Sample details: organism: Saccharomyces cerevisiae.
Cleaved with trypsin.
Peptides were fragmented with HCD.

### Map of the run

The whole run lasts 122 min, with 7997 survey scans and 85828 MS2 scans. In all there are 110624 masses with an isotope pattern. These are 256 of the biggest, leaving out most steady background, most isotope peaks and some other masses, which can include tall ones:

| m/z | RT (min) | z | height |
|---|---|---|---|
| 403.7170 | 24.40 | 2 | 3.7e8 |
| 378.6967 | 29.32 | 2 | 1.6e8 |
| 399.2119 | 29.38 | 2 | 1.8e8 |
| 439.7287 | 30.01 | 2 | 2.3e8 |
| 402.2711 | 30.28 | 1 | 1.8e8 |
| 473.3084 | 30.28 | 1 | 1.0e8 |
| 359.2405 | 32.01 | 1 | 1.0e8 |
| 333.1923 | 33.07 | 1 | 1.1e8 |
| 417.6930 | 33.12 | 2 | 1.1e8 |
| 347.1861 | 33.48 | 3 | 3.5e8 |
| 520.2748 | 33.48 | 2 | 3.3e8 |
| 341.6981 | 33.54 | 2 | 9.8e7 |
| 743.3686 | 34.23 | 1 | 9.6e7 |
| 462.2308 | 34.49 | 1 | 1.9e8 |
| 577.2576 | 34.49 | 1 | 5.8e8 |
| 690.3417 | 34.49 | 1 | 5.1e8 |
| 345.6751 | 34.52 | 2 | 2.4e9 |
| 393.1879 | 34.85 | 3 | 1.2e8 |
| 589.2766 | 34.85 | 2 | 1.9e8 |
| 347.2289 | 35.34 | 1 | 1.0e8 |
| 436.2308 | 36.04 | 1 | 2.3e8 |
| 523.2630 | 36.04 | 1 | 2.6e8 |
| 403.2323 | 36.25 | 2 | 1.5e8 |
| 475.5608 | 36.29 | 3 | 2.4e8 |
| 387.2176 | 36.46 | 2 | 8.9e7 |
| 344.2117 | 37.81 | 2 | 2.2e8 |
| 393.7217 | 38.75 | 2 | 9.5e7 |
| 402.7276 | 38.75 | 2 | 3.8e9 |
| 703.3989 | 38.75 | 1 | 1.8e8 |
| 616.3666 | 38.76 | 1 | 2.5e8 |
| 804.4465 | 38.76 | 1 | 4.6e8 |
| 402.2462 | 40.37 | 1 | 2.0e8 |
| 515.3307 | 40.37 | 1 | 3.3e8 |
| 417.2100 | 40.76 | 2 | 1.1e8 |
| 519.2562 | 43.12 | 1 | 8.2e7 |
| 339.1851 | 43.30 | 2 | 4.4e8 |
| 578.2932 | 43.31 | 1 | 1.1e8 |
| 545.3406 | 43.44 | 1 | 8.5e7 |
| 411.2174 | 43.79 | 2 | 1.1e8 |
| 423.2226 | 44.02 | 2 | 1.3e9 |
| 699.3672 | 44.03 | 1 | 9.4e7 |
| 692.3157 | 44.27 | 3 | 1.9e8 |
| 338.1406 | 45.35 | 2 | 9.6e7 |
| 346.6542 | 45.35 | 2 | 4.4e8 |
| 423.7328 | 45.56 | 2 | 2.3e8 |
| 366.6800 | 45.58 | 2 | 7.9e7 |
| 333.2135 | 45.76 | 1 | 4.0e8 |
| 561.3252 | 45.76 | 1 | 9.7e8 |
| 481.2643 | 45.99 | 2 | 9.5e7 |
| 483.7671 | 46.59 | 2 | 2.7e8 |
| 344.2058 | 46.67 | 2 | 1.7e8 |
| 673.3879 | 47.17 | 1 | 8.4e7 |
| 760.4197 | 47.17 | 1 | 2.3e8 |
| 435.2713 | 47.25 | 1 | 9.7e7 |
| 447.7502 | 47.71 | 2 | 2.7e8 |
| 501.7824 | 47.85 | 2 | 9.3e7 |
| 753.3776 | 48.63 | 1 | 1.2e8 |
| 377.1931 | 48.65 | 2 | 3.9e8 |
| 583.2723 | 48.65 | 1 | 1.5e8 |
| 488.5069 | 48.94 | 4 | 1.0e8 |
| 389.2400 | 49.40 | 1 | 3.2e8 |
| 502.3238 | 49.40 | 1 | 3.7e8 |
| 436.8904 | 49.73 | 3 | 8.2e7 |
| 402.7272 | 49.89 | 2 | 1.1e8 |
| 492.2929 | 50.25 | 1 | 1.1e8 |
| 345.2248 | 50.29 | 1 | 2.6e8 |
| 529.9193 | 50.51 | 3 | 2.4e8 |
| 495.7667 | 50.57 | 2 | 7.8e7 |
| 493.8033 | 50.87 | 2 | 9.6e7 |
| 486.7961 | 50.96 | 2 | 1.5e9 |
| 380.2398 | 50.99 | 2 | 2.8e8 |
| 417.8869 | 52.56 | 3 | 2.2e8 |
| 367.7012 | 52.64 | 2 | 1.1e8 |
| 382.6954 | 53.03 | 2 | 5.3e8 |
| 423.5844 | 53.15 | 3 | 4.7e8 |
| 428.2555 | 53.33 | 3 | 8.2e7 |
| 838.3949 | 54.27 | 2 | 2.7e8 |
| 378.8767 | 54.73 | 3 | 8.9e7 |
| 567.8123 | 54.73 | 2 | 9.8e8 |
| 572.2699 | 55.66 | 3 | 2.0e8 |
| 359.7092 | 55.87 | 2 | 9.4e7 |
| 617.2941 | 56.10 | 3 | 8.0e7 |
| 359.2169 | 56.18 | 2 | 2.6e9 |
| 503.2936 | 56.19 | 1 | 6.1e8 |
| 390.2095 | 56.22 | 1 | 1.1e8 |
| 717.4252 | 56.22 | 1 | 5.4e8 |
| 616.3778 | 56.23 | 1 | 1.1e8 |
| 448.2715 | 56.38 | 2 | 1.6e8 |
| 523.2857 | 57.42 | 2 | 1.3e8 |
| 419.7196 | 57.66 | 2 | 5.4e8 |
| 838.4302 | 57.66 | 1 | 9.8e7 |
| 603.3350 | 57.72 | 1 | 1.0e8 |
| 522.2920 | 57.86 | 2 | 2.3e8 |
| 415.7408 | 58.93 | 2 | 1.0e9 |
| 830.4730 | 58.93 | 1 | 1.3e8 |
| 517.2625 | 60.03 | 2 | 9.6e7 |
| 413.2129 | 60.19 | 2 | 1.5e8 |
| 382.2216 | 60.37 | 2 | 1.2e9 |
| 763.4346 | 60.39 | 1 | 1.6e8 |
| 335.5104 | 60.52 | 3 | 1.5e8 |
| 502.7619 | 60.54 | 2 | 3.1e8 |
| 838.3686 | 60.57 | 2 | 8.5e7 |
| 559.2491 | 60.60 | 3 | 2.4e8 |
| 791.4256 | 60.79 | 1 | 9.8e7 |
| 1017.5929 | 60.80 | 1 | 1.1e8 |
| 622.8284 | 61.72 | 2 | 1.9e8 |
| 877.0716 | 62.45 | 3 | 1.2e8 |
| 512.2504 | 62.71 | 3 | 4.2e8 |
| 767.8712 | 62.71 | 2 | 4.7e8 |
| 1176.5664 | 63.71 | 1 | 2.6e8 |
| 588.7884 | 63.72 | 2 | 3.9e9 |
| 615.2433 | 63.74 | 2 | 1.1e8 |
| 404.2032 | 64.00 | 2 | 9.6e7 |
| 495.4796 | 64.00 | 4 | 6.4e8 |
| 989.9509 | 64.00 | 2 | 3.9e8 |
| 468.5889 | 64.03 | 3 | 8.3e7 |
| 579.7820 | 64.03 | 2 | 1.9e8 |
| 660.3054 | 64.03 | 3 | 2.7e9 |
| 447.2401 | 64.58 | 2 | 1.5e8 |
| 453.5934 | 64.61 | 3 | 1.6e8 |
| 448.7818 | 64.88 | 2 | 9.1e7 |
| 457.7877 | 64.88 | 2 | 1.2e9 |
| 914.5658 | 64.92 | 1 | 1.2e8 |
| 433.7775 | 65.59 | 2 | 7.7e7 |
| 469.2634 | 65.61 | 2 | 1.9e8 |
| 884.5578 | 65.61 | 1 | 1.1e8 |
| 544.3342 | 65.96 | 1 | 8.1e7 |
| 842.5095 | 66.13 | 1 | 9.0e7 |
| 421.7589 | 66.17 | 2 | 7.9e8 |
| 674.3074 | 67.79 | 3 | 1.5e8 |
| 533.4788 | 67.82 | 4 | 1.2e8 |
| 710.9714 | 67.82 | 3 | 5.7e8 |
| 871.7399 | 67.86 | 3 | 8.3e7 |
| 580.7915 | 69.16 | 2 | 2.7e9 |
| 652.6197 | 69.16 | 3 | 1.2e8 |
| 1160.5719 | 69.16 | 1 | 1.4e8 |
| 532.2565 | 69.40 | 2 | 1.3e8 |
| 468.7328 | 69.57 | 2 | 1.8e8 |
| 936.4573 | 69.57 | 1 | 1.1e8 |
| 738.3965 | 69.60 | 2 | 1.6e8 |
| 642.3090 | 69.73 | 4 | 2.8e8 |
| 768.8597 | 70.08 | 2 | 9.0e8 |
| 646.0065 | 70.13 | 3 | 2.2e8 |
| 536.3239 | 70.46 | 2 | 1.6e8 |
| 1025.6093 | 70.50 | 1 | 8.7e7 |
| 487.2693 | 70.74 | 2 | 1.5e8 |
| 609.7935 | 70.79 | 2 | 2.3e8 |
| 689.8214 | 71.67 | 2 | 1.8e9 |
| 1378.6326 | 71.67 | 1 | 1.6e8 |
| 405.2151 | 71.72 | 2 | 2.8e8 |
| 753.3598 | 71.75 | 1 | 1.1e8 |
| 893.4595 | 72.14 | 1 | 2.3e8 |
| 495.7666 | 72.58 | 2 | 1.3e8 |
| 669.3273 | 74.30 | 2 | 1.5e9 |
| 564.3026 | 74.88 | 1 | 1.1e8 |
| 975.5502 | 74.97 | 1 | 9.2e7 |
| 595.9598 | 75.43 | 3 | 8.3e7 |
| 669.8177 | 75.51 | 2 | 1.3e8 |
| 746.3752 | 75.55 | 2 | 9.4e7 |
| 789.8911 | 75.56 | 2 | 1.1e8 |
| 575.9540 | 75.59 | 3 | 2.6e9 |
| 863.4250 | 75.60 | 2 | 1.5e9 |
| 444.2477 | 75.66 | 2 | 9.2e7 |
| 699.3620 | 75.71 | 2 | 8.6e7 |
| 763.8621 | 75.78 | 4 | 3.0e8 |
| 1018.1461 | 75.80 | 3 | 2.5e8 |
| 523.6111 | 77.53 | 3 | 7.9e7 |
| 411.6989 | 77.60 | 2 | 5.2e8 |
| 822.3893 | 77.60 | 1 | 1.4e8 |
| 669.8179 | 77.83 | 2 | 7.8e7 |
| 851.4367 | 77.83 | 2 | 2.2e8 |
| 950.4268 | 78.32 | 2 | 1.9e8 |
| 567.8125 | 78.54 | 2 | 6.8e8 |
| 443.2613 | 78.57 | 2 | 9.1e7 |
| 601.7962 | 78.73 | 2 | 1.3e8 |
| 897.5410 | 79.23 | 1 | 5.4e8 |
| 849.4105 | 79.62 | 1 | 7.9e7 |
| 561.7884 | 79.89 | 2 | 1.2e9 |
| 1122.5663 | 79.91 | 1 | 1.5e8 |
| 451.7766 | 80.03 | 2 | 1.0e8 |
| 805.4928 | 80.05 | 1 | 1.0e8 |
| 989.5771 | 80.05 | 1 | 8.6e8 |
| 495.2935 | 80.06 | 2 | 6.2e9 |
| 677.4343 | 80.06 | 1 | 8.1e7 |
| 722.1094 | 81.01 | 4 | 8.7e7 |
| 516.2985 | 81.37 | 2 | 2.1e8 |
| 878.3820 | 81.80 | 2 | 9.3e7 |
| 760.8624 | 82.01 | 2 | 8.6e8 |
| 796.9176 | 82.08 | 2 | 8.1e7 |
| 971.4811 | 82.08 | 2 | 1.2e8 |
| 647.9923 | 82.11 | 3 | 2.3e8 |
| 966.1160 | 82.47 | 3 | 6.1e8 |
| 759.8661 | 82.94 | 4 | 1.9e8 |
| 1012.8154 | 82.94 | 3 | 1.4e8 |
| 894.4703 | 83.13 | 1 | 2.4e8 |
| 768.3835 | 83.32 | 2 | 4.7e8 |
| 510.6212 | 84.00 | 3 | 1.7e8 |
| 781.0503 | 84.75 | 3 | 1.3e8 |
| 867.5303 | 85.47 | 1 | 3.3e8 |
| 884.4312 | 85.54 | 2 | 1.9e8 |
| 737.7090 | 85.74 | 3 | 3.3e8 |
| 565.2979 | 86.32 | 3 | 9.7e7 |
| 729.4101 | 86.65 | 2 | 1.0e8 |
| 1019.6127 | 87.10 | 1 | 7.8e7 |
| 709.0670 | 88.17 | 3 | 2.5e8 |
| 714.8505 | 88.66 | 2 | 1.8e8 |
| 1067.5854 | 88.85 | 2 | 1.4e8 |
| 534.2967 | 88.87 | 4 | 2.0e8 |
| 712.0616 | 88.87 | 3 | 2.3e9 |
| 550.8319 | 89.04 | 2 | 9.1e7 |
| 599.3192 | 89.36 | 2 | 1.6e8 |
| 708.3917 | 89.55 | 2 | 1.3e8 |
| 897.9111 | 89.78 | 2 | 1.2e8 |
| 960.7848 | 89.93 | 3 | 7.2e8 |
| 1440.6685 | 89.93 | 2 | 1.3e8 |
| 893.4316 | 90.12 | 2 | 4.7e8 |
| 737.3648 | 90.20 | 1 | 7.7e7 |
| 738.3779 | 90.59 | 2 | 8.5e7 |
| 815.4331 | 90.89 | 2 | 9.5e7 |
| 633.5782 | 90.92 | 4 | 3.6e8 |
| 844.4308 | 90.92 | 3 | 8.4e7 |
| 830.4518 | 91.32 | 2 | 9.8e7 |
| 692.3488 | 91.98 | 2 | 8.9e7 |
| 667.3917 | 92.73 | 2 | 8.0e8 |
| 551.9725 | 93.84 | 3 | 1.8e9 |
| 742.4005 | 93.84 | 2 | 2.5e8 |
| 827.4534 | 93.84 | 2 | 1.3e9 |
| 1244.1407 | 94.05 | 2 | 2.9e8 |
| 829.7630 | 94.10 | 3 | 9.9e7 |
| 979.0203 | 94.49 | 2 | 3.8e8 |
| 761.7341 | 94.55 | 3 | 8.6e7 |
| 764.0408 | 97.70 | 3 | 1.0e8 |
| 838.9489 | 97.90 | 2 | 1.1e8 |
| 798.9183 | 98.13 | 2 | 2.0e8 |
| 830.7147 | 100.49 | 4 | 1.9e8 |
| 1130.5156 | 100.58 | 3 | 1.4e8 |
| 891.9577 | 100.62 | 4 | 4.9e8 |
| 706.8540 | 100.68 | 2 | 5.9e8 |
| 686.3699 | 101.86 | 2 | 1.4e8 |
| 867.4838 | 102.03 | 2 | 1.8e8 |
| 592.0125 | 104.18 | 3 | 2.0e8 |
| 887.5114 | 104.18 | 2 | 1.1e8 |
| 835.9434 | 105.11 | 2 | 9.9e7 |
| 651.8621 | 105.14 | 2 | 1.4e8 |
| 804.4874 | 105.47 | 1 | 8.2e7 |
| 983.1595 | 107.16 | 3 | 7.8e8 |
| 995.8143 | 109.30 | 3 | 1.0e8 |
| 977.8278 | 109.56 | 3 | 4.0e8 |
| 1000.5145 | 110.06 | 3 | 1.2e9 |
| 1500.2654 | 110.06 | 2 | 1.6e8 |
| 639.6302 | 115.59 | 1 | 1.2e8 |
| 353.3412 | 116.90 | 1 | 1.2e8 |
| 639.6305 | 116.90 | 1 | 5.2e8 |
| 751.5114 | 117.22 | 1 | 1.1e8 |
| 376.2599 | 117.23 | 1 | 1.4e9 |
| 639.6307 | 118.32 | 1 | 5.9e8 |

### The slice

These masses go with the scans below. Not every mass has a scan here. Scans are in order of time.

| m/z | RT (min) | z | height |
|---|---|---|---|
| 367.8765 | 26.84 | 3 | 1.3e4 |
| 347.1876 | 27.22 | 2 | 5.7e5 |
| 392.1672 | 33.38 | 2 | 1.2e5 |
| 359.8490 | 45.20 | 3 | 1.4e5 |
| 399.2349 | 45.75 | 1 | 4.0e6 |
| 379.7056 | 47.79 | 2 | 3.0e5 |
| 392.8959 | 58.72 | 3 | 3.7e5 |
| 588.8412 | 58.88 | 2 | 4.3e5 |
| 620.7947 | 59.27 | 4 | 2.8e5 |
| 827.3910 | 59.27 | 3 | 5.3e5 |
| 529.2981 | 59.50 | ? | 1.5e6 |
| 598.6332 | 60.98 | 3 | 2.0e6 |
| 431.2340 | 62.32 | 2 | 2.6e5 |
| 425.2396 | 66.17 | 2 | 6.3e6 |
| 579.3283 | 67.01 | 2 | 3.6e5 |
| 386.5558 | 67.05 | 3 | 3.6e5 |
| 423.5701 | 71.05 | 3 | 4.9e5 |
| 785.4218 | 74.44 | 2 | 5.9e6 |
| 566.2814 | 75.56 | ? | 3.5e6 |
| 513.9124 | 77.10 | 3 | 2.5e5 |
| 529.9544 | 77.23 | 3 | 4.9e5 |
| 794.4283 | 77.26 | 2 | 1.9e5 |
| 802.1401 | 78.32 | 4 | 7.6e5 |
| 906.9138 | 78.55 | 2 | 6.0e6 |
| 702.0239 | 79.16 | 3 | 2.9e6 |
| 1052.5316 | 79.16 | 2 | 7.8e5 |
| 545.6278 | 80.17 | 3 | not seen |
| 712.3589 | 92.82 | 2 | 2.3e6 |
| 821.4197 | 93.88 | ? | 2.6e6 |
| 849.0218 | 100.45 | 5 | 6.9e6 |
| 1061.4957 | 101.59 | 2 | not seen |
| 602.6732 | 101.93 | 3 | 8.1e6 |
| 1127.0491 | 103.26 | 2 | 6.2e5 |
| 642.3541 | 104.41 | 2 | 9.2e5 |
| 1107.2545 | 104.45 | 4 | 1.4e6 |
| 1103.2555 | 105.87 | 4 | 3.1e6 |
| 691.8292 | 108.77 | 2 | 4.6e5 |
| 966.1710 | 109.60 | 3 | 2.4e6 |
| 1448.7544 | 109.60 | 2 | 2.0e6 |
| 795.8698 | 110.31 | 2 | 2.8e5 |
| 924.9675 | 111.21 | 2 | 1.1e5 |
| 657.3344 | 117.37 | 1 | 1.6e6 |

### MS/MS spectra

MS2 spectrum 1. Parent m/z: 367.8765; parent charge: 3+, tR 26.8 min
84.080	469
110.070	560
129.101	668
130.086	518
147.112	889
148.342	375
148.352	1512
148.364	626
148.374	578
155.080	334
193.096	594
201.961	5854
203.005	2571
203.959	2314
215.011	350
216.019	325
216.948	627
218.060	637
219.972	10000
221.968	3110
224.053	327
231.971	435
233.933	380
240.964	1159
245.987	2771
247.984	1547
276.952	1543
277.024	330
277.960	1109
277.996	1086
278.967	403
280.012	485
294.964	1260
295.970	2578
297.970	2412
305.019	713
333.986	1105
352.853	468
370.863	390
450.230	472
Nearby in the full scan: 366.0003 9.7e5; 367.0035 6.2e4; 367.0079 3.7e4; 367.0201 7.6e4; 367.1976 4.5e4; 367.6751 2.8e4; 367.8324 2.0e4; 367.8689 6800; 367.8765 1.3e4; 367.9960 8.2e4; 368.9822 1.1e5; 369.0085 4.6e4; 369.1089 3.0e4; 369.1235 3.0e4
Peak labels: no assignments
Top candidate: unknown

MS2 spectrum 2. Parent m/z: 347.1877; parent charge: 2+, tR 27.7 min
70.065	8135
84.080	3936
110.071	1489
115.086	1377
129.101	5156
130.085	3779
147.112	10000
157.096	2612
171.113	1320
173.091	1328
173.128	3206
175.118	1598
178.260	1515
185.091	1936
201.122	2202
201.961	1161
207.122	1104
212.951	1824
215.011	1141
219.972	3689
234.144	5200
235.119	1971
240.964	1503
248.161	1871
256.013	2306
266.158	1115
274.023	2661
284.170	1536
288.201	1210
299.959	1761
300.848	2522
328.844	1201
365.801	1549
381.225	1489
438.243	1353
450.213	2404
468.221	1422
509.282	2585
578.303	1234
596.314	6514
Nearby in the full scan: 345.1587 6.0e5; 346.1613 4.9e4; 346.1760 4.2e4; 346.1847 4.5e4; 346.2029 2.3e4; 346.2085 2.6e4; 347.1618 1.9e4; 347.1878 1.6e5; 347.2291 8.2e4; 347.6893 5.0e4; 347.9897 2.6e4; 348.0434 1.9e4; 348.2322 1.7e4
Peak labels: y1 at 147.11, y2 at 284.17, y3 at 381.23, y4 at 438.24, y5 at 509.28, y6 at 596.31, b2 at 185.09, y1-H2O at 129.10, y1-NH3 at 130.09, y2-H2O at 266.16, y6-H2O at 578.30, a2 at 157.10, int PH-CO at 207.12, int PH at 235.12, Imm-P at 70.07, Imm-K-NH3 at 84.08, Imm-H at 110.07
Top candidate: PSAGPHK 99%

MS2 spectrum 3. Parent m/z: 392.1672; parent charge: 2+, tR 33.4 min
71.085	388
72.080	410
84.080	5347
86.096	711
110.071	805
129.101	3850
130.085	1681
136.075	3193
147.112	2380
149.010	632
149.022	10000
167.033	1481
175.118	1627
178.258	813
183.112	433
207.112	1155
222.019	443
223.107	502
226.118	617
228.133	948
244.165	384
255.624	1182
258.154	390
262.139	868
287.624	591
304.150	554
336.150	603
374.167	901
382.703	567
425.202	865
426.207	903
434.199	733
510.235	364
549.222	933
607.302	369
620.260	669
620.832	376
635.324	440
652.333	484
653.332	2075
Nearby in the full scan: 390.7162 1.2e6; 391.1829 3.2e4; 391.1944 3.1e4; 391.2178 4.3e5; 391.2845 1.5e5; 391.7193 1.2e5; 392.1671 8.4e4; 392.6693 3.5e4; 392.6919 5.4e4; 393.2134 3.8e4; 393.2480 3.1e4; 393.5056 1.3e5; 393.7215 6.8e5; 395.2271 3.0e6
Peak labels: y1 at 175.12, y4 at 434.20, y5 at 549.22, y6 at 620.26, a2 at 207.11, Imm-Y at 136.08
Top candidate: YADGSDR 95%

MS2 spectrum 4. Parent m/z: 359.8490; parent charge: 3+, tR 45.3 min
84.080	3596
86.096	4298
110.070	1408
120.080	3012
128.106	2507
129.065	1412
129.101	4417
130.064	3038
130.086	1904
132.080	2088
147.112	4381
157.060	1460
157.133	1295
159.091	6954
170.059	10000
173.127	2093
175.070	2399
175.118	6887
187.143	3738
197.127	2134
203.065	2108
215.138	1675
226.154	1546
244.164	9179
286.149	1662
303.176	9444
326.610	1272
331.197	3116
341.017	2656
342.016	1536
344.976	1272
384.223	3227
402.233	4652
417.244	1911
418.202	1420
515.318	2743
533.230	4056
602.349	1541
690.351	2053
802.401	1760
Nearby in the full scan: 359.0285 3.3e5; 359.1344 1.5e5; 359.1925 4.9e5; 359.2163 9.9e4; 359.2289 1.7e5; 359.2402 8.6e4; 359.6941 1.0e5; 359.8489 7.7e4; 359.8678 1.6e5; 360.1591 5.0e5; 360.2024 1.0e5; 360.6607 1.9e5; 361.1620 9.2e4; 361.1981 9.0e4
Peak labels: y1 at 147.11, y2 at 244.16, y7 at 802.40, b2 at 129.07, y1-H2O at 129.10, y1-NH3 at 130.09, y2-H2O at 226.15, Imm-K-NH3 at 84.08, Imm-F at 120.08
Top candidate: AGFSGEERPK 90%

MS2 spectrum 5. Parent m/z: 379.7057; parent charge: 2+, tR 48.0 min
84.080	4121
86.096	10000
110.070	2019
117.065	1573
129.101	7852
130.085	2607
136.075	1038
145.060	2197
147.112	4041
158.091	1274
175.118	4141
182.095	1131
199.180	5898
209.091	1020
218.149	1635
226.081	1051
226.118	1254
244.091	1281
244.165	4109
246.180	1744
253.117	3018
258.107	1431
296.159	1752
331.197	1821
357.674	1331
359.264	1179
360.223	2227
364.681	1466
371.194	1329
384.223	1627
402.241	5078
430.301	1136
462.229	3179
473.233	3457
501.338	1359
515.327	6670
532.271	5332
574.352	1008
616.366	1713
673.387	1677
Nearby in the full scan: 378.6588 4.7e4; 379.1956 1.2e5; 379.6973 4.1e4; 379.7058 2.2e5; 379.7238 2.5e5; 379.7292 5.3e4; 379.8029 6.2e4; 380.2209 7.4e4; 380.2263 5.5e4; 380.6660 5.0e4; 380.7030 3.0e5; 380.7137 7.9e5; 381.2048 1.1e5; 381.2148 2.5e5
Peak labels: y1 at 147.11, y2 at 244.17, y3 at 331.20, y4 at 402.24, y5 at 515.33, b2 at 244.09, y1-H2O at 129.10, y1-NH3 at 130.09, y4-H2O at 384.22, b2-H2O at 226.08, prec-NH3++ at 371.19, Imm-K-NH3 at 84.08, Imm-L/I at 86.10
Top candidate: [Acetyl]-NSLASPK 85%

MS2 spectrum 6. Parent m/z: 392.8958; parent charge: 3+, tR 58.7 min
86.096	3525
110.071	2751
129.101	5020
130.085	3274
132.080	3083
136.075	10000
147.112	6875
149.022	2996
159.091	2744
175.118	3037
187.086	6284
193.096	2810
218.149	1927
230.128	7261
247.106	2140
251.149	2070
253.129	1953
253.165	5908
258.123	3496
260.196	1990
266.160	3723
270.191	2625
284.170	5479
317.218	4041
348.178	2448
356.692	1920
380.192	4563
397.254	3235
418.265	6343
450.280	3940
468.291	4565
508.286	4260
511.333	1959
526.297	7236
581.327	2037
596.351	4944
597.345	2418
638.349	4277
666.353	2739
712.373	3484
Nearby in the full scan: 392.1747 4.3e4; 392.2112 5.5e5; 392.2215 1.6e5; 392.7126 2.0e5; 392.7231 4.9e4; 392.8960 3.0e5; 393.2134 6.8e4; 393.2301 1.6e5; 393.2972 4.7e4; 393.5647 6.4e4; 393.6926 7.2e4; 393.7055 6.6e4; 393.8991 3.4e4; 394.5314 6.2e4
Peak labels: y1 at 147.11, y2 at 260.20, y3 at 317.22, y4 at 418.27, y5 at 581.33, y6 at 638.35, b2 at 270.19, b4 at 468.29, b6 at 596.35, y1-H2O at 129.10, y1-NH3 at 130.09, b2-NH3 at 253.17, b3-H2O++ at 175.12, b4-H2O at 450.28, Imm-L/I at 86.10, Imm-Y at 136.08
Top candidate: LRPTAGYTGLK 99%

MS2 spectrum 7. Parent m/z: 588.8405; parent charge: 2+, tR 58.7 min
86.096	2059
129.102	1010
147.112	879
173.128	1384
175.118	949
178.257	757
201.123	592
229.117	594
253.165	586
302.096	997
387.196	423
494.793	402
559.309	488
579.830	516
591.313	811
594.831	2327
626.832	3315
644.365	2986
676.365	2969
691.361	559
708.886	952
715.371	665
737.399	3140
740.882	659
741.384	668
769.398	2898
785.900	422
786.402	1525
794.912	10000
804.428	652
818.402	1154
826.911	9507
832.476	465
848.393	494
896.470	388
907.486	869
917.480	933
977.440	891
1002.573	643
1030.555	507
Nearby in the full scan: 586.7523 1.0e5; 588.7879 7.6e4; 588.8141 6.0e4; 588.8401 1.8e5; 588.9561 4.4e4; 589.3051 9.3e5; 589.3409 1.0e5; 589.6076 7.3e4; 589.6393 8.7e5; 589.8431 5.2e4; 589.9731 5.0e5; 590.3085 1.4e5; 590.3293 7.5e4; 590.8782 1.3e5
Peak labels: y1 at 147.11, y9 at 907.49, b9 at 917.48, b10 at 1030.56, y1-H2O at 129.10, b2-NH3 at 253.17, a10 at 1002.57, prec-H2O++ at 579.83, Imm-L/I at 86.10
Top candidate: LRPTAGYTGLK 90%

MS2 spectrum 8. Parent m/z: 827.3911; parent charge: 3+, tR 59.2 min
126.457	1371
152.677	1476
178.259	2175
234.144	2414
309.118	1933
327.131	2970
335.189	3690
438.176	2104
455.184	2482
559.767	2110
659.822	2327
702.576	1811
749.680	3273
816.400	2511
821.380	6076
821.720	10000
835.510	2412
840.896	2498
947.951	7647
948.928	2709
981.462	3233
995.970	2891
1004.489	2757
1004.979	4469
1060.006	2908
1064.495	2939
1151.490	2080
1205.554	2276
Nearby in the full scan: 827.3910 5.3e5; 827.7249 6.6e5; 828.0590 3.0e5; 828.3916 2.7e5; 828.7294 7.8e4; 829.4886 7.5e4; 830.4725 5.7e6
Peak labels: y2 at 234.14, y3 at 335.19, y10 at 981.46, y11++ at 559.77, y12 at 1205.55, y13++ at 659.82, y18++ at 947.95, y19++ at 1004.49, y19-NH3++ at 995.97, y20-NH3++ at 1060.01, b3-H2O at 327.13, b4-H2O at 455.18, b20-H2O++ at 1064.50, prec-H2O+++ at 821.38, prec-NH3+++ at 821.72
Top candidate: ESQQLSQHSHISHGSAC[+71.0371]ASVTSK 90%

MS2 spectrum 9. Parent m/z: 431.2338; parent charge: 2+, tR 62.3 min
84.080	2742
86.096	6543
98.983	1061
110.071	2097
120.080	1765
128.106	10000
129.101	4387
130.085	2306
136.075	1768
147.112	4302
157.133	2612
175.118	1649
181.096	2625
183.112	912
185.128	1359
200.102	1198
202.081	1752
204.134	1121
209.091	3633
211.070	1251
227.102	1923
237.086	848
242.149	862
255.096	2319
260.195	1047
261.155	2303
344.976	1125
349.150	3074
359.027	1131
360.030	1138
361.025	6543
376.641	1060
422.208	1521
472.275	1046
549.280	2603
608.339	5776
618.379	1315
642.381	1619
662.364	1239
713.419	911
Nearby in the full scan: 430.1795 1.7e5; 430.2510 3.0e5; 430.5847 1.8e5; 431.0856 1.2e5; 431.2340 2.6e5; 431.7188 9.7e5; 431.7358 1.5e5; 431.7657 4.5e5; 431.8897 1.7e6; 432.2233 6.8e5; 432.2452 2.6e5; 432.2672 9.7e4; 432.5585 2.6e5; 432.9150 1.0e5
Peak labels: y1 at 175.12, y4 at 549.28, y5 at 662.36, b3 at 200.10, Imm-L/I at 86.10
Top candidate: AGALC[+71.0371]LSR 90%

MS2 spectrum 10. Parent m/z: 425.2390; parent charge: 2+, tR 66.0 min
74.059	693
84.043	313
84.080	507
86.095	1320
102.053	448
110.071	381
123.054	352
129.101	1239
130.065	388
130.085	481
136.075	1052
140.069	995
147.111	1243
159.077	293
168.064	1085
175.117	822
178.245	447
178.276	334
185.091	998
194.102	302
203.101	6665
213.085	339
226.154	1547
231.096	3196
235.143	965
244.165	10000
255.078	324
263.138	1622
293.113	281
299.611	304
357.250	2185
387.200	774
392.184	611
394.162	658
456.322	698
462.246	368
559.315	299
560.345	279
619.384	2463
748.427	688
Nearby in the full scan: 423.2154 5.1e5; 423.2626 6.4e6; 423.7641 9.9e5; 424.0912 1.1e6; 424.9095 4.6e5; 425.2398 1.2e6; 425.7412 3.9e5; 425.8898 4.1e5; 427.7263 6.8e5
Peak labels: y1 at 147.11, y2 at 244.17, y3 at 357.25, y4 at 456.32, y5 at 619.38, y6 at 748.43, b2 at 231.10, b3 at 394.16, y1-H2O at 129.10, y1-NH3 at 130.09, y2-H2O at 226.15, b2-H2O at 213.09, a1 at 74.06, a2 at 203.10, int YV-CO at 235.14, int YV at 263.14, int EY at 293.11, int EYV at 392.18, Imm-E-H2O at 84.04, Imm-K-NH3 at 84.08, Imm-L/I at 86.10, Imm-Y at 136.08
Top candidate: TEYVLPK 99%

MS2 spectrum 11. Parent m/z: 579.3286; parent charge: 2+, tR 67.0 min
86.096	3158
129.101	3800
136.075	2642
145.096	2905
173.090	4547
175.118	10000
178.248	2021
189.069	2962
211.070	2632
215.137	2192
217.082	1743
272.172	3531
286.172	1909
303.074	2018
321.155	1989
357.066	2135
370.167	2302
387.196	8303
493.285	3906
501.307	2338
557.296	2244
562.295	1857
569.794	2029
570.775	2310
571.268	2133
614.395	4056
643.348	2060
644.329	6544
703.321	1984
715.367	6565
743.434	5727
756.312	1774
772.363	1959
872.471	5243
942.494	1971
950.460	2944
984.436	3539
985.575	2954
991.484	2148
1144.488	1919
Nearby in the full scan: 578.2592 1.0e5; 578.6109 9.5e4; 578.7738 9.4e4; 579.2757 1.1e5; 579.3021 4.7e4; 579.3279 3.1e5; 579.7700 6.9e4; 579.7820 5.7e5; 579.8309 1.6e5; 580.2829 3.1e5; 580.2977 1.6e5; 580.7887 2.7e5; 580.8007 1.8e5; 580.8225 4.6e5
Peak labels: y1 at 175.12, y2 at 272.17, y4 at 501.31, y5 at 614.40, y6 at 743.43, y7 at 872.47, y8 at 985.58, y8++ at 493.29, b2 at 173.09, b3 at 286.17, a2 at 145.10, Imm-L/I at 86.10
Top candidate: TALEELTKPR 99%

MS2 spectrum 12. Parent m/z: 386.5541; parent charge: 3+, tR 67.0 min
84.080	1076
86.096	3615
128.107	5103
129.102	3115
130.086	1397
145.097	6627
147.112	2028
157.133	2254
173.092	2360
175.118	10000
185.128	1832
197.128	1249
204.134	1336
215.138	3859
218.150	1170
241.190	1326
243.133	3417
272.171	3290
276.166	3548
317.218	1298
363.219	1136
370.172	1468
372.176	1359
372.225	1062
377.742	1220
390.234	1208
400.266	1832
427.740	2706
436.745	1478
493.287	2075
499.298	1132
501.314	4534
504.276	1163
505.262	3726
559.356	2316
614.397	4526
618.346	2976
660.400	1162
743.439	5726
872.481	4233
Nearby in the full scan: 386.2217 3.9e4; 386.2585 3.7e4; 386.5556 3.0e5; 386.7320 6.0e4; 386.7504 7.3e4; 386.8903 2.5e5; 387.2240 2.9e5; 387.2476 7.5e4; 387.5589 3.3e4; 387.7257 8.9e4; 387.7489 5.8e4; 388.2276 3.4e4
Same neutral mass as scan 11, in a different charge state and at about the same time. Shared peaks include scan 11's b2, y1, y2, y4, y5, y6, y7 and y8++.
Peak labels: y1 at 175.12, y2 at 272.17, y3 at 400.27, y4 at 501.31, y5 at 614.40, y6 at 743.44, y6++ at 372.23, y7 at 872.48, y7++ at 436.75, y8++ at 493.29, b2 at 173.09, y6-H2O++ at 363.22, y7-H2O++ at 427.74, a2 at 145.10, int AL-CO at 157.13, int AL at 185.13, int LT-H2O at 197.13, int LT at 215.14, int LE at 243.13, int LEE at 372.18, Imm-K-NH3 at 84.08, Imm-L/I at 86.10
Top candidate: TALEELTKPR 99%

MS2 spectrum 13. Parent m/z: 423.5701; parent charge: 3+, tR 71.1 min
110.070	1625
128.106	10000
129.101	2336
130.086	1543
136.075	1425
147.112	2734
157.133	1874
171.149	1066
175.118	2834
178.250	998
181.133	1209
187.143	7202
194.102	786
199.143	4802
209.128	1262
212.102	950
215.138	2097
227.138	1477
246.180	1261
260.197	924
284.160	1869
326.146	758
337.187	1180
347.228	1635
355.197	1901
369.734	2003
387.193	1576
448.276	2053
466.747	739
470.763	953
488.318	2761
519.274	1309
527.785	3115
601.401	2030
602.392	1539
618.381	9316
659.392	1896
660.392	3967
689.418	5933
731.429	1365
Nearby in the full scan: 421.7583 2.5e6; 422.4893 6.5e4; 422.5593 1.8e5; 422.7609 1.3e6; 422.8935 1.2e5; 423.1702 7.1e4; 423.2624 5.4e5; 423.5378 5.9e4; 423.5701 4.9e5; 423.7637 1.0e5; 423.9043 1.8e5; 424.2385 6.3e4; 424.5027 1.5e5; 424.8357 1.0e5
Peak labels: y1 at 175.12, y4 at 488.32, y5 at 601.40, y6++ at 369.73, y8++ at 470.76, y9++ at 527.79, b2 at 215.14, y9-NH3++ at 519.27, a2 at 187.14, Imm-H at 110.07
Top candidate: TINSDHLSLIR 99%

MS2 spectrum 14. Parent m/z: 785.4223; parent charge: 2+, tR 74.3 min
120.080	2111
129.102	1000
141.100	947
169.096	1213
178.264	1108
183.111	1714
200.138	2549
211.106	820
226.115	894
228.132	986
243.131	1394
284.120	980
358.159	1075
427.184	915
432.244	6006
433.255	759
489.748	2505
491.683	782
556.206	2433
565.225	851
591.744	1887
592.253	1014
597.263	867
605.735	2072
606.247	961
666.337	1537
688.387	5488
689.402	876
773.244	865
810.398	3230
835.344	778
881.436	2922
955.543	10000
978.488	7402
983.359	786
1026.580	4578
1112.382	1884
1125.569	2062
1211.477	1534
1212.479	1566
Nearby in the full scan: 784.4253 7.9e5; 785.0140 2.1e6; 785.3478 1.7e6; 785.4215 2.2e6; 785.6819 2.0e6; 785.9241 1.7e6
Peak labels: y6 at 688.39, y9 at 955.54, y10 at 1026.58, b2 at 243.13, b3 at 358.16, y1-H2O at 129.10, b4-H2O at 427.18
Top candidate: LEDSVAPAVPTETIK 90%

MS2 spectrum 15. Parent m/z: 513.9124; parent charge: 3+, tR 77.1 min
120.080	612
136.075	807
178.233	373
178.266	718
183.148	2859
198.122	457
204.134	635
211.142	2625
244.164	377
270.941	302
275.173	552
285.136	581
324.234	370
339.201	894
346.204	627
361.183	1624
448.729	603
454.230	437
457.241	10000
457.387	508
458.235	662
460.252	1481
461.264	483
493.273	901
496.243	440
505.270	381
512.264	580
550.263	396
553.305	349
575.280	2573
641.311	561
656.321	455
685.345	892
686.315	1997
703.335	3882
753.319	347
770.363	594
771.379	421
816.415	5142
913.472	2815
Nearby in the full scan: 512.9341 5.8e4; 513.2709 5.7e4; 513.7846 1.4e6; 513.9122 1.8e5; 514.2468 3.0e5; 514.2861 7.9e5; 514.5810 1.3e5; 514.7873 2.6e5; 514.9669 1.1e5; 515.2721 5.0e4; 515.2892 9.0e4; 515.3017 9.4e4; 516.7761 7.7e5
Peak labels: y2 at 204.13, y3 at 275.17, y4 at 346.20, y5 at 493.27, b2 at 285.14, b4 at 512.26, b5 at 641.31, b6-NH3 at 753.32, prec++ at 770.36, Imm-F at 120.08, Imm-Y at 136.08
Top candidate: HFLNEENYFAAGK 90%

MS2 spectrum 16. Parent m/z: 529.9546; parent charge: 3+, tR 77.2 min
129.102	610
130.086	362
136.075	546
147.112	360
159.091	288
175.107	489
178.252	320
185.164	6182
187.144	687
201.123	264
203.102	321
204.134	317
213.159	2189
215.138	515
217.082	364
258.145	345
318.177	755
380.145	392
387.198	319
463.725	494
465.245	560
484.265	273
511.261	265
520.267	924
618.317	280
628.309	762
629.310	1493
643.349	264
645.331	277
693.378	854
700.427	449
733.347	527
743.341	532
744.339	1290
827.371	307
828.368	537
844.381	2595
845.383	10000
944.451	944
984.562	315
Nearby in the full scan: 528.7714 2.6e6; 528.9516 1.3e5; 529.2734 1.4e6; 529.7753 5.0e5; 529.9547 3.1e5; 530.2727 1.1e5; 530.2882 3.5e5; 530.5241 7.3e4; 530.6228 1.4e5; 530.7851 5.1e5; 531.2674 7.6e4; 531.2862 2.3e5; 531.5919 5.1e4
Peak labels: y1 at 147.11, y6 at 700.43, y8 at 984.56, y12++ at 693.38, b2 at 203.10, y1-H2O at 129.10, y1-NH3 at 130.09, y2-NH3 at 258.15, a2 at 175.11
Top candidate: TTTATQHFAQLLQK 90%

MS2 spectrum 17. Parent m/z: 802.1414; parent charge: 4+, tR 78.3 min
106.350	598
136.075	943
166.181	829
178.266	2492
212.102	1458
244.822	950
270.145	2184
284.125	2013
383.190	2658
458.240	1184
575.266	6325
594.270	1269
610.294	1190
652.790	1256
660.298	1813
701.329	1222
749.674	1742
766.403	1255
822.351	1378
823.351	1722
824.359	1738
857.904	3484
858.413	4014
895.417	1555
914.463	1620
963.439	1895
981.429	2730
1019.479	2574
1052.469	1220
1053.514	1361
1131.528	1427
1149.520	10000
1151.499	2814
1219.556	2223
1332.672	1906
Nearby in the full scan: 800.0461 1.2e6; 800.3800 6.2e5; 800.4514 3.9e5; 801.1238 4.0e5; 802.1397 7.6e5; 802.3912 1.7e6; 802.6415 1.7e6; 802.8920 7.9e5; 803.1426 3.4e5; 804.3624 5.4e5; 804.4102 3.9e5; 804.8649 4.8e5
Peak labels: y4 at 458.24, y6 at 660.30, y7 at 823.35, y9 at 981.43, y10 at 1052.47, y11 at 1149.52, y11++ at 575.27, y11-H2O at 1131.53, b3-H2O at 212.10, int PGE at 284.13, Imm-Y at 136.08, y7 isotope at 824.36
Top candidate: ASAPGEVPQIAVSNHGDEAIIPASAYSDSSHK 60%

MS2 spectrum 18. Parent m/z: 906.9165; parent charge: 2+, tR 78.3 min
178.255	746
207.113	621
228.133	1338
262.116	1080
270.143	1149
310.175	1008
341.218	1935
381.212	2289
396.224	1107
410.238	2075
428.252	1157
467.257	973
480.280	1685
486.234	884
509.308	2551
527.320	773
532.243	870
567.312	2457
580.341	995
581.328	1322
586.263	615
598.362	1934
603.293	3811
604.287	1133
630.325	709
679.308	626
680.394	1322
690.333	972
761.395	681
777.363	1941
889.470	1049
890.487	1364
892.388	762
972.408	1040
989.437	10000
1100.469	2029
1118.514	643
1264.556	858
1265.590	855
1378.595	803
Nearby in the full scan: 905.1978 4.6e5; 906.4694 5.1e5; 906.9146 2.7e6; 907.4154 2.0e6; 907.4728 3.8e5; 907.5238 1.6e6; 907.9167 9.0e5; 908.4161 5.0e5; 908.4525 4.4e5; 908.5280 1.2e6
Peak labels: y5 at 603.29, y6 at 690.33, y7 at 777.36, y8 at 892.39, y9 at 989.44, y11 at 1264.56, y12 at 1378.60, y5-NH3 at 586.26, y9-NH3 at 972.41, y10-NH3 at 1100.47, b3-H2O at 270.14, b5-NH3 at 532.24, b6-NH3 at 679.31
Top candidate: LSSFNFQPDSSPC[+71.0371]NAK 90%

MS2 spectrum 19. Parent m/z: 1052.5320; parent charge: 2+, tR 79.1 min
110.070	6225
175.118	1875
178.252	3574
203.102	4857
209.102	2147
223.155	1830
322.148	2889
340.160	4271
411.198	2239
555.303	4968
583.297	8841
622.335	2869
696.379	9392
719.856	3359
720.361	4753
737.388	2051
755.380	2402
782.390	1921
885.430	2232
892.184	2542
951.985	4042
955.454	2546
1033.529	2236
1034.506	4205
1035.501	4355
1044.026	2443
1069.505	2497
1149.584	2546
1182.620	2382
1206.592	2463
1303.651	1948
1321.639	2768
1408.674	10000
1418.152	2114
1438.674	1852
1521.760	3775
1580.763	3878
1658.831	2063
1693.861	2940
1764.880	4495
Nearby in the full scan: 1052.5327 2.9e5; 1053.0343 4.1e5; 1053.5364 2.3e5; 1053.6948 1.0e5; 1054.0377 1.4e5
Peak labels: y2 at 203.10, y3 at 340.16, y4 at 411.20, y8 at 737.39, y13 at 1149.58, y15 at 1321.64, y16 at 1408.67, y17 at 1521.76, y18 at 1658.83, b5 at 583.30, b6 at 696.38, b9 at 955.45, b11 at 1069.51, b15++ at 719.86, b16++ at 755.38, b17 at 1580.76, b18 at 1693.86, b19 at 1764.88, y3-H2O at 322.15, y15-H2O at 1303.65, y19-NH3++ at 885.43, b17-NH3++ at 782.39, a5 at 555.30, prec-NH3++ at 1044.03, int AH at 209.10, Imm-H at 110.07, b15++ isotope at 720.36
Top candidate: FAVQHISGDGGLANAAAIAHPS 99%

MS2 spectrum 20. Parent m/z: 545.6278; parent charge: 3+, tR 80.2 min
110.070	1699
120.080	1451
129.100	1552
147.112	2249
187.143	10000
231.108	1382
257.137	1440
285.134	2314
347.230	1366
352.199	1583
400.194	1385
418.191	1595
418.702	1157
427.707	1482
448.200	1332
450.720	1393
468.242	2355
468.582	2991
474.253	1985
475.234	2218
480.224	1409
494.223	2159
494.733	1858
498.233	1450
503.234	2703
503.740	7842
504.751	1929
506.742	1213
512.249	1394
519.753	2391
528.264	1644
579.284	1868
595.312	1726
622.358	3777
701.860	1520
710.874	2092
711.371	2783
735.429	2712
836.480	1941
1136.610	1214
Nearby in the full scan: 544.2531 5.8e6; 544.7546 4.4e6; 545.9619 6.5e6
Peak labels: y1 at 147.11, y3 at 347.23, y6 at 622.36, y7 at 735.43, y8 at 836.48, y10 at 1136.61, y12++ at 710.87, y12+++ at 474.25, b3 at 352.20, b6++ at 400.19, b7++ at 450.72, y1-H2O at 129.10, y12-H2O++ at 701.86, a2 at 187.14, int HFY at 448.20, Imm-H at 110.07, Imm-F at 120.08, y12++ isotope at 711.37
Top candidate: TIHFYHTLGFATVK 99%

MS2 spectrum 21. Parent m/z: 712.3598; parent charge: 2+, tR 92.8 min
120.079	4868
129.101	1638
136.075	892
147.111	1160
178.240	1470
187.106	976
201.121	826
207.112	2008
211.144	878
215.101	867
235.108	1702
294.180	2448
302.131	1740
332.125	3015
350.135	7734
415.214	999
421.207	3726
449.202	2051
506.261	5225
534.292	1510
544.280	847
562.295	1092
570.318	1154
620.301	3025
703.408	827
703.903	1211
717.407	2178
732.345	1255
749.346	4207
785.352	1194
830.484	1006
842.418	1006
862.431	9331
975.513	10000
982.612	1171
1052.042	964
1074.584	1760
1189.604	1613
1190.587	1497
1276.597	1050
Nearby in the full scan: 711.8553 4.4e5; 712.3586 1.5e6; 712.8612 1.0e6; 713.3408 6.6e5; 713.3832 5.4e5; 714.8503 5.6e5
Peak labels: y1 at 147.11, y2 at 294.18, y4 at 506.26, y5 at 620.30, y6 at 749.35, y7 at 862.43, y8 at 975.51, y9 at 1074.58, y10 at 1189.60, b2 at 235.11, b3 at 350.14, b4 at 449.20, b5 at 562.30, y1-H2O at 129.10, b3-H2O at 332.13, b5-H2O at 544.28, a2 at 207.11, a4 at 421.21, a5 at 534.29, int DV-CO at 187.11, int DV at 215.10, Imm-F at 120.08
Top candidate: FSDVLLENPDFK 99%

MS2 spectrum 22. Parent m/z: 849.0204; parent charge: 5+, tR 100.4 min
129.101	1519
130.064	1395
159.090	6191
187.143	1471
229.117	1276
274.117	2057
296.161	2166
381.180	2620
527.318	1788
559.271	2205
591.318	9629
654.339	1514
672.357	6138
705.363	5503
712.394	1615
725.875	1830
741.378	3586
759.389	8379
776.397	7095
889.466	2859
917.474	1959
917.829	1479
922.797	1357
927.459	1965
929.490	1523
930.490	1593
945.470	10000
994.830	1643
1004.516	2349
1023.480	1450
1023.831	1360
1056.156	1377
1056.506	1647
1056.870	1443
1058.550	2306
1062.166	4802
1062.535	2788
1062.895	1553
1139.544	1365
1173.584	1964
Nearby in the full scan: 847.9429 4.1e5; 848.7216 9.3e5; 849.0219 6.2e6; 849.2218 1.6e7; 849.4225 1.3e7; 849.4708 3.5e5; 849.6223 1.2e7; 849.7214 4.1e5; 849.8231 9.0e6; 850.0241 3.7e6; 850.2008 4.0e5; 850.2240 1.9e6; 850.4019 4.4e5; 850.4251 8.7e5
Peak labels: no assignments
Top candidate: unknown

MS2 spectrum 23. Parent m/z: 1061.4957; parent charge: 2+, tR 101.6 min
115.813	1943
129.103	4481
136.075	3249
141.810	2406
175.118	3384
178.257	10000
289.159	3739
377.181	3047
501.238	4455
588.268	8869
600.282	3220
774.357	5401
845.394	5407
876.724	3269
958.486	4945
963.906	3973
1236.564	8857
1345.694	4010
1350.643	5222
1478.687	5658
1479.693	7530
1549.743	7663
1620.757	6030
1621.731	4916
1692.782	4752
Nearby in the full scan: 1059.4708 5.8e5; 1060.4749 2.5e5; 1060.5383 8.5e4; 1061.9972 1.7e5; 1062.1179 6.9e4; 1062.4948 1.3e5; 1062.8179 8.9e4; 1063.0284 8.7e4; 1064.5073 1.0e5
Peak labels: y1 at 175.12, y2 at 289.16, y4 at 501.24, y5 at 588.27, y6 at 774.36, y7 at 845.39, y8 at 958.49, y10 at 1236.56, y12 at 1478.69, y13 at 1549.74, y14 at 1620.76, b17 at 1621.73, Imm-Y at 136.08, y12 isotope at 1479.69
Top candidate: GGSGATAAAEIYDLAWSPDNR 99%

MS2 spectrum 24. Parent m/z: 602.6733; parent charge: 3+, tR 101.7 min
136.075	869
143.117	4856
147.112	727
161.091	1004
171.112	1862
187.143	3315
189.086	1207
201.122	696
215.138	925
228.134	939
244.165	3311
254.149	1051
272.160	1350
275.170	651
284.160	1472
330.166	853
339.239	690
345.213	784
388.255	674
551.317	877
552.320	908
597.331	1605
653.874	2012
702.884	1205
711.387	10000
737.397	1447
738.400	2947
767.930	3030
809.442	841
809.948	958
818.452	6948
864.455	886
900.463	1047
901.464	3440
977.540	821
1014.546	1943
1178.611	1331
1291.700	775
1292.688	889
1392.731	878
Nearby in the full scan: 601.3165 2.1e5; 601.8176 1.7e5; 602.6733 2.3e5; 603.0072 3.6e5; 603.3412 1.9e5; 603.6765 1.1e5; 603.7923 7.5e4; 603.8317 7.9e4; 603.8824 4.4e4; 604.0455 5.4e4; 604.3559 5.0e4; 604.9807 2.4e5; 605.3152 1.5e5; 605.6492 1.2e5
Peak labels: y10++ at 597.33, y11++ at 653.87, y12++ at 711.39, y13++ at 767.93, b3 at 272.16, b3-H2O at 254.15, a3 at 244.17
Top candidate: TGLLDLARGLIEKNVR plus a potassium ion in place of a proton (+37.956 Da), site not determined 40%

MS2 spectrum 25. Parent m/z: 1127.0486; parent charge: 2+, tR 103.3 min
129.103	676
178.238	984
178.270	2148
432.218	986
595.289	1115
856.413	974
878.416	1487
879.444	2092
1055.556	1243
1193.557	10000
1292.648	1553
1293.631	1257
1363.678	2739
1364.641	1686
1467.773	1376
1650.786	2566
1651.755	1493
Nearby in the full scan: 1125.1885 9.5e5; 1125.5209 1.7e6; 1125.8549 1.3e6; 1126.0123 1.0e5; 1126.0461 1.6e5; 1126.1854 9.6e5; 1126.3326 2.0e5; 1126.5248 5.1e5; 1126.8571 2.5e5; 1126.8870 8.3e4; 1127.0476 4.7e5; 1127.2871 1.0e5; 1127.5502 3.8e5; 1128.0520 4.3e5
Peak labels: y3 at 432.22, y9 at 1193.56, y10 at 1292.65, y11 at 1363.68, y13 at 1650.79
Top candidate: SSITDVC[+71.0371]LAVPVWYSEEQR 90%

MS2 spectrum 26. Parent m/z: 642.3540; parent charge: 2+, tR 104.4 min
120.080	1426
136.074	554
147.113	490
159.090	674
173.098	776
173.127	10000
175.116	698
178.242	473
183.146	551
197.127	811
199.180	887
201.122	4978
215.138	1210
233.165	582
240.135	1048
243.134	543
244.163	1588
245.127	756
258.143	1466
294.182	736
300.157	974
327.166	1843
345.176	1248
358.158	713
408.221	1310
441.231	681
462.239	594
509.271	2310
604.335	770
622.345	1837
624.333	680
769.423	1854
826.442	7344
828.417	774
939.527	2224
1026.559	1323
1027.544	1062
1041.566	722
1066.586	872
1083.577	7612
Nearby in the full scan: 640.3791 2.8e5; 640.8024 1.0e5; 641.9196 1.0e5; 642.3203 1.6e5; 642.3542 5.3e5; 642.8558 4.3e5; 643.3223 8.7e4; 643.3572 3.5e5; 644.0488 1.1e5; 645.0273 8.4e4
Peak labels: y1 at 147.11, y2 at 294.18, y3 at 408.22, y4 at 509.27, y6 at 769.42, y7 at 826.44, y8 at 939.53, y9 at 1026.56, y10 at 1083.58, b2 at 201.12, b3 at 258.14, b4 at 345.18, b3-H2O at 240.14, b4-H2O at 327.17, a2 at 173.13, int LT-H2O at 197.13, int LT at 215.14, Imm-F at 120.08
Top candidate: SLGSLGFLTNFK 99%

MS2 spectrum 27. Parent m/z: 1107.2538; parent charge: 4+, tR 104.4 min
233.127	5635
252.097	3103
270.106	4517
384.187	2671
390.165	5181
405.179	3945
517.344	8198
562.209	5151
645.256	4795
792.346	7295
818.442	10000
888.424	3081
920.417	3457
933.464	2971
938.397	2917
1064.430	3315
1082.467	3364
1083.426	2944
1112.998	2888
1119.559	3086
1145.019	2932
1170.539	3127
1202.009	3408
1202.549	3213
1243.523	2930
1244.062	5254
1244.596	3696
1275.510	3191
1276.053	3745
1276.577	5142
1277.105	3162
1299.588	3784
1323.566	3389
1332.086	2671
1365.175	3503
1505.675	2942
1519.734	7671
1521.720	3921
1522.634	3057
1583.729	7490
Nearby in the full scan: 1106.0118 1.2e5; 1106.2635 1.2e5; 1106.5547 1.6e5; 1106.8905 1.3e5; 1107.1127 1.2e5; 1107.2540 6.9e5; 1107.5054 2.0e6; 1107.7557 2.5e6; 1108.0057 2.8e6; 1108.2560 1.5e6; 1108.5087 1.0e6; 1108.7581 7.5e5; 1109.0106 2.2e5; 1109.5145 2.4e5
Peak labels: y4 at 517.34, y6 at 818.44, y7 at 933.46, y8 at 1119.56, y12 at 1583.73, y18++ at 1202.01, b3 at 270.11, b5 at 562.21, b8 at 938.40, b15 at 1522.63, b3-H2O at 252.10, b6-H2O at 645.26, b10-H2O at 1064.43, int PASQ at 384.19, int PYE at 390.17
Top candidate: DGPYETFQGSPASQGILQFDM[Oxidation]WDQKPYGM[Oxidation]WDWDTLRK 90%

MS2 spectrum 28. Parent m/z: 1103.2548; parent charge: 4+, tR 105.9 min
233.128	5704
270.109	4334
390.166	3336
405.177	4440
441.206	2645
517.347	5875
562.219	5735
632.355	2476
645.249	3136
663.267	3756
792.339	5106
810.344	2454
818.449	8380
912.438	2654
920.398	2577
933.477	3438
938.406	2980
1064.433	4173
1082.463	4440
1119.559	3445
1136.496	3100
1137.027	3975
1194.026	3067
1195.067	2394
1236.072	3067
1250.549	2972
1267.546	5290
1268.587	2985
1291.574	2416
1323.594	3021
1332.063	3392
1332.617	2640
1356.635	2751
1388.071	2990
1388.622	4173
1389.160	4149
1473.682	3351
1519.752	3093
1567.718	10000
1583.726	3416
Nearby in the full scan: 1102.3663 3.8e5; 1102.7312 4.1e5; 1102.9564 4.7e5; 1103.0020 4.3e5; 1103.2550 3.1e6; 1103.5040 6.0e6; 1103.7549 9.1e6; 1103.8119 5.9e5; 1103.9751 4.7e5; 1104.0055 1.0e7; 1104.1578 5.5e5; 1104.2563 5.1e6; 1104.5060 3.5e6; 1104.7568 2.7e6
Against scan 27, the neutral mass is about 16.00 Da lighter. Shared peaks include scan 27's b3, b5, b8, y4, y6, y7 and y8. Moved by the same mass, divided by the ion's charge: that scan's y12 to 1567.72, y18++ to 1194.03.
Peak labels: y4 at 517.35, y6 at 818.45, y7 at 933.48, y8 at 1119.56, y12 at 1567.72, y14++ at 912.44, y18++ at 1194.03, y19++ at 1267.55, b3 at 270.11, b5 at 562.22, b6 at 663.27, b7 at 810.34, b8 at 938.41, b10 at 1082.46, b12 at 1250.55, b6-H2O at 645.25, b10-H2O at 1064.43, int PYE at 390.17
Top candidate: DGPYETFQGSPASQGILQFDM[Oxidation]WDQKPYGMWDWDTLRK 65% or DGPYETFQGSPASQGILQFDMWDQKPYGM[Oxidation]WDWDTLRK 25%
Localization is not certain.

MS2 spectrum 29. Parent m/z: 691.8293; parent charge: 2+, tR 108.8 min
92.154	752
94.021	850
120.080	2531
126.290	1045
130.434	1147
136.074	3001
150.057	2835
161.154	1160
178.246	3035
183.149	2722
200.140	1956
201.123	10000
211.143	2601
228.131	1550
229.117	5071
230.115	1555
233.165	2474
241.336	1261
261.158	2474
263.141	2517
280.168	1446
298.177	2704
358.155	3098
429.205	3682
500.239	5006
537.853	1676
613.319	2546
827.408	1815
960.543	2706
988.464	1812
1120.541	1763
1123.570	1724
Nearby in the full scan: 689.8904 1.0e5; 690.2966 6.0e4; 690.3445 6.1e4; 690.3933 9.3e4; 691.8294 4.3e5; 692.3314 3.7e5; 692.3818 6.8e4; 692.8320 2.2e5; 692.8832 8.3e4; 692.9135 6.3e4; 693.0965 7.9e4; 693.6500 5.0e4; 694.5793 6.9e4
Peak labels: y1 at 150.06, y2 at 263.14, b2 at 229.12, b3 at 358.16, b4 at 429.21, b5 at 500.24, b6 at 613.32, b9-H2O at 988.46, a2 at 201.12, int NL-CO at 200.14, int NL at 228.13, Imm-Y at 136.07
Top candidate: DIEAALETYNLM 99%

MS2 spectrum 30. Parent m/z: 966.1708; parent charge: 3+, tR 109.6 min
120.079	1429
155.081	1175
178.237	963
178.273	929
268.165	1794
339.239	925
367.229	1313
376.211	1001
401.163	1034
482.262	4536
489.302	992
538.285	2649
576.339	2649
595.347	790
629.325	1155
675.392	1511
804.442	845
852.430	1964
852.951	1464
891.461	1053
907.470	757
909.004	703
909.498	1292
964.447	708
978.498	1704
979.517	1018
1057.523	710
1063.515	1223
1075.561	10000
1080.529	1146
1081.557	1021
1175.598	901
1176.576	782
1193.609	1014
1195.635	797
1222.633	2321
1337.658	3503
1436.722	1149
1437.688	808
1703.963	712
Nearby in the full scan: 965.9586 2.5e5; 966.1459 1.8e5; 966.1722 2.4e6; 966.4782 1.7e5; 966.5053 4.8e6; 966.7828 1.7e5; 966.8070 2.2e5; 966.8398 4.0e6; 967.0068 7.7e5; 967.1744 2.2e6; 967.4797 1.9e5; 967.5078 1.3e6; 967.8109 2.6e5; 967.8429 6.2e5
Peak labels: y4 at 489.30, y5 at 576.34, y6 at 675.39, y7 at 804.44, y8 at 891.46, y9 at 978.50, y10 at 1075.56, y10++ at 538.29, y11 at 1222.63, y12 at 1337.66, y13 at 1436.72, y16++ at 852.43, y17++ at 909.00, b10 at 1080.53, b11 at 1193.61, b9-NH3 at 964.45, b10-NH3 at 1063.52, b11-H2O at 1175.60, b11-NH3 at 1176.58, int PG at 155.08, int LPG at 268.17, int PSSE at 401.16, int PGLVD at 482.26, int PGLVDF at 629.33, Imm-F at 120.08, y17++ isotope at 909.50
Top candidate: GGLTYNDFLVLPGLVDFPSSEVSLQTK 90%

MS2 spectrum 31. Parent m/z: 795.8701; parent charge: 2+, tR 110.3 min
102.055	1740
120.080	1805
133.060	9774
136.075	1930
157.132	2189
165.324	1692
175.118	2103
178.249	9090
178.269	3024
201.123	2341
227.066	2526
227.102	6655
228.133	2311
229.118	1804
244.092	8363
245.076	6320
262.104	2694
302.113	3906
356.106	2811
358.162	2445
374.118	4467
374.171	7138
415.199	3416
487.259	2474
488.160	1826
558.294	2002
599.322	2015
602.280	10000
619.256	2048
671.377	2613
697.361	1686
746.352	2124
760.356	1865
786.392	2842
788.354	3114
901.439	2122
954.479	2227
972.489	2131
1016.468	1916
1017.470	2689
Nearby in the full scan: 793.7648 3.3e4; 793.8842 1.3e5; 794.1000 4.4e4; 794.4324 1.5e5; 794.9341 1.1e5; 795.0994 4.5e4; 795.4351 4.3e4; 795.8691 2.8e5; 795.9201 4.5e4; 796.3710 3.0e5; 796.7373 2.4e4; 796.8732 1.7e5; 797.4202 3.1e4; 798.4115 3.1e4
Peak labels: y1 at 133.06, y2 at 262.10, y5 at 619.26, b5 at 558.29, b6 at 671.38, b7 at 786.39, b8 at 972.49, y2-H2O at 244.09, y2-NH3 at 245.08, y3-NH3 at 374.12, y4-H2O at 488.16, b8-H2O at 954.48, a2 at 157.13, int LDE at 358.16, int PEF at 374.17, int LDW at 415.20, int PEFL at 487.26, int PEFLD at 602.28, Imm-E at 102.06, Imm-F at 120.08
Top candidate: LAPEFLDWLDEEN 99%

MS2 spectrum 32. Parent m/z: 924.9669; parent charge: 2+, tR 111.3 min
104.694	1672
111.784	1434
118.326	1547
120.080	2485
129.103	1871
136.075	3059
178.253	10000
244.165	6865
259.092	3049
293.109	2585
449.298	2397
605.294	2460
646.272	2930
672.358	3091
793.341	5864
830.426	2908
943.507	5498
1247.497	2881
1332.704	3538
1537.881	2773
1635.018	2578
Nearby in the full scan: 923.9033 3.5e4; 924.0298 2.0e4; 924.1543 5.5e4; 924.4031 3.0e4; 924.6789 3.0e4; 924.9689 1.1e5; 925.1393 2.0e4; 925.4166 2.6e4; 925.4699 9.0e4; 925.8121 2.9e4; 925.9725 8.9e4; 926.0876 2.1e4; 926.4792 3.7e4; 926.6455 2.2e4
Peak labels: y2 at 244.17, y7 at 830.43, y8 at 943.51, y11 at 1332.70, b5 at 646.27, b6 at 793.34, y1-H2O at 129.10, int EE at 259.09, Imm-F at 120.08, Imm-Y at 136.08
Top candidate: [Gln->pyro-Glu]-QLYEEFLLQEISEPK 90%

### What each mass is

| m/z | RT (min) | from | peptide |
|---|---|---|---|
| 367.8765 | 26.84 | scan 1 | unknown |
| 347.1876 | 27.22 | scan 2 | PSAGPHK |
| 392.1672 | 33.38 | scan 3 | YADGSDR |
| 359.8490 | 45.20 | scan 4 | AGFSGEERPK |
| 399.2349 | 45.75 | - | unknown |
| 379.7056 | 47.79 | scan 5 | [Acetyl]-NSLASPK |
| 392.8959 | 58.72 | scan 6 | LRPTAGYTGLK |
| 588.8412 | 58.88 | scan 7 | LRPTAGYTGLK |
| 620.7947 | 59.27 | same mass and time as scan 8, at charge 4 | ESQQLSQHSHISHGSAC[+71.0371]ASVTSK |
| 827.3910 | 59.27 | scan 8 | ESQQLSQHSHISHGSAC[+71.0371]ASVTSK |
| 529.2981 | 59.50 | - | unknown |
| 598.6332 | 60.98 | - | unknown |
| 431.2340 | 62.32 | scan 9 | AGALC[+71.0371]LSR |
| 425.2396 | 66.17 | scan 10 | TEYVLPK |
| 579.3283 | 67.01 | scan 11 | TALEELTKPR |
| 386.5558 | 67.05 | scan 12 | TALEELTKPR |
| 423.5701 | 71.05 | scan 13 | TINSDHLSLIR |
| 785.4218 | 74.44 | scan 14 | LEDSVAPAVPTETIK |
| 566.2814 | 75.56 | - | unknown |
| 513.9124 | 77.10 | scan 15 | HFLNEENYFAAGK |
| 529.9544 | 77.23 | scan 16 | TTTATQHFAQLLQK |
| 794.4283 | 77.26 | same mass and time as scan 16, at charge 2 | TTTATQHFAQLLQK |
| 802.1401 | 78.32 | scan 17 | ASAPGEVPQIAVSNHGDEAIIPASAYSDSSHK (uncertain) |
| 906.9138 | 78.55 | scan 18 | LSSFNFQPDSSPC[+71.0371]NAK |
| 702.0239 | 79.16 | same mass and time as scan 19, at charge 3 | FAVQHISGDGGLANAAAIAHPS |
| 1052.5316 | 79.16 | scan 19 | FAVQHISGDGGLANAAAIAHPS |
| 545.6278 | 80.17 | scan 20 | TIHFYHTLGFATVK |
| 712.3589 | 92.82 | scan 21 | FSDVLLENPDFK |
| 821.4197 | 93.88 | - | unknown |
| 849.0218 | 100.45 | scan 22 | unknown |
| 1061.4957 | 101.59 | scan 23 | GGSGATAAAEIYDLAWSPDNR |
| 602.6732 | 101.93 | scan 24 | TGLLDLARGLIEKNVR and a potassium ion in place of a proton (+37.956 Da), position not fixed by the fragments (only a guess) |
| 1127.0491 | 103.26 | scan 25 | SSITDVC[+71.0371]LAVPVWYSEEQR |
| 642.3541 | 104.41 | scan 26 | SLGSLGFLTNFK |
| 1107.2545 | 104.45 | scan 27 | DGPYETFQGSPASQGILQFDM[Oxidation]WDQKPYGM[Oxidation]WDWDTLRK |
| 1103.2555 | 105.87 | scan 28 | DGPYETFQGSPASQGILQFDM[Oxidation]WDQKPYGMWDWDTLRK (site uncertain) |
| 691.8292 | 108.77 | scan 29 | DIEAALETYNLM |
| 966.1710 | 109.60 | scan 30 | GGLTYNDFLVLPGLVDFPSSEVSLQTK |
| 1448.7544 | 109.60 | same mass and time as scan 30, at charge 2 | GGLTYNDFLVLPGLVDFPSSEVSLQTK |
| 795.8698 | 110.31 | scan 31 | LAPEFLDWLDEEN |
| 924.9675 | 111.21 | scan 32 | [Gln->pyro-Glu]-QLYEEFLLQEISEPK |
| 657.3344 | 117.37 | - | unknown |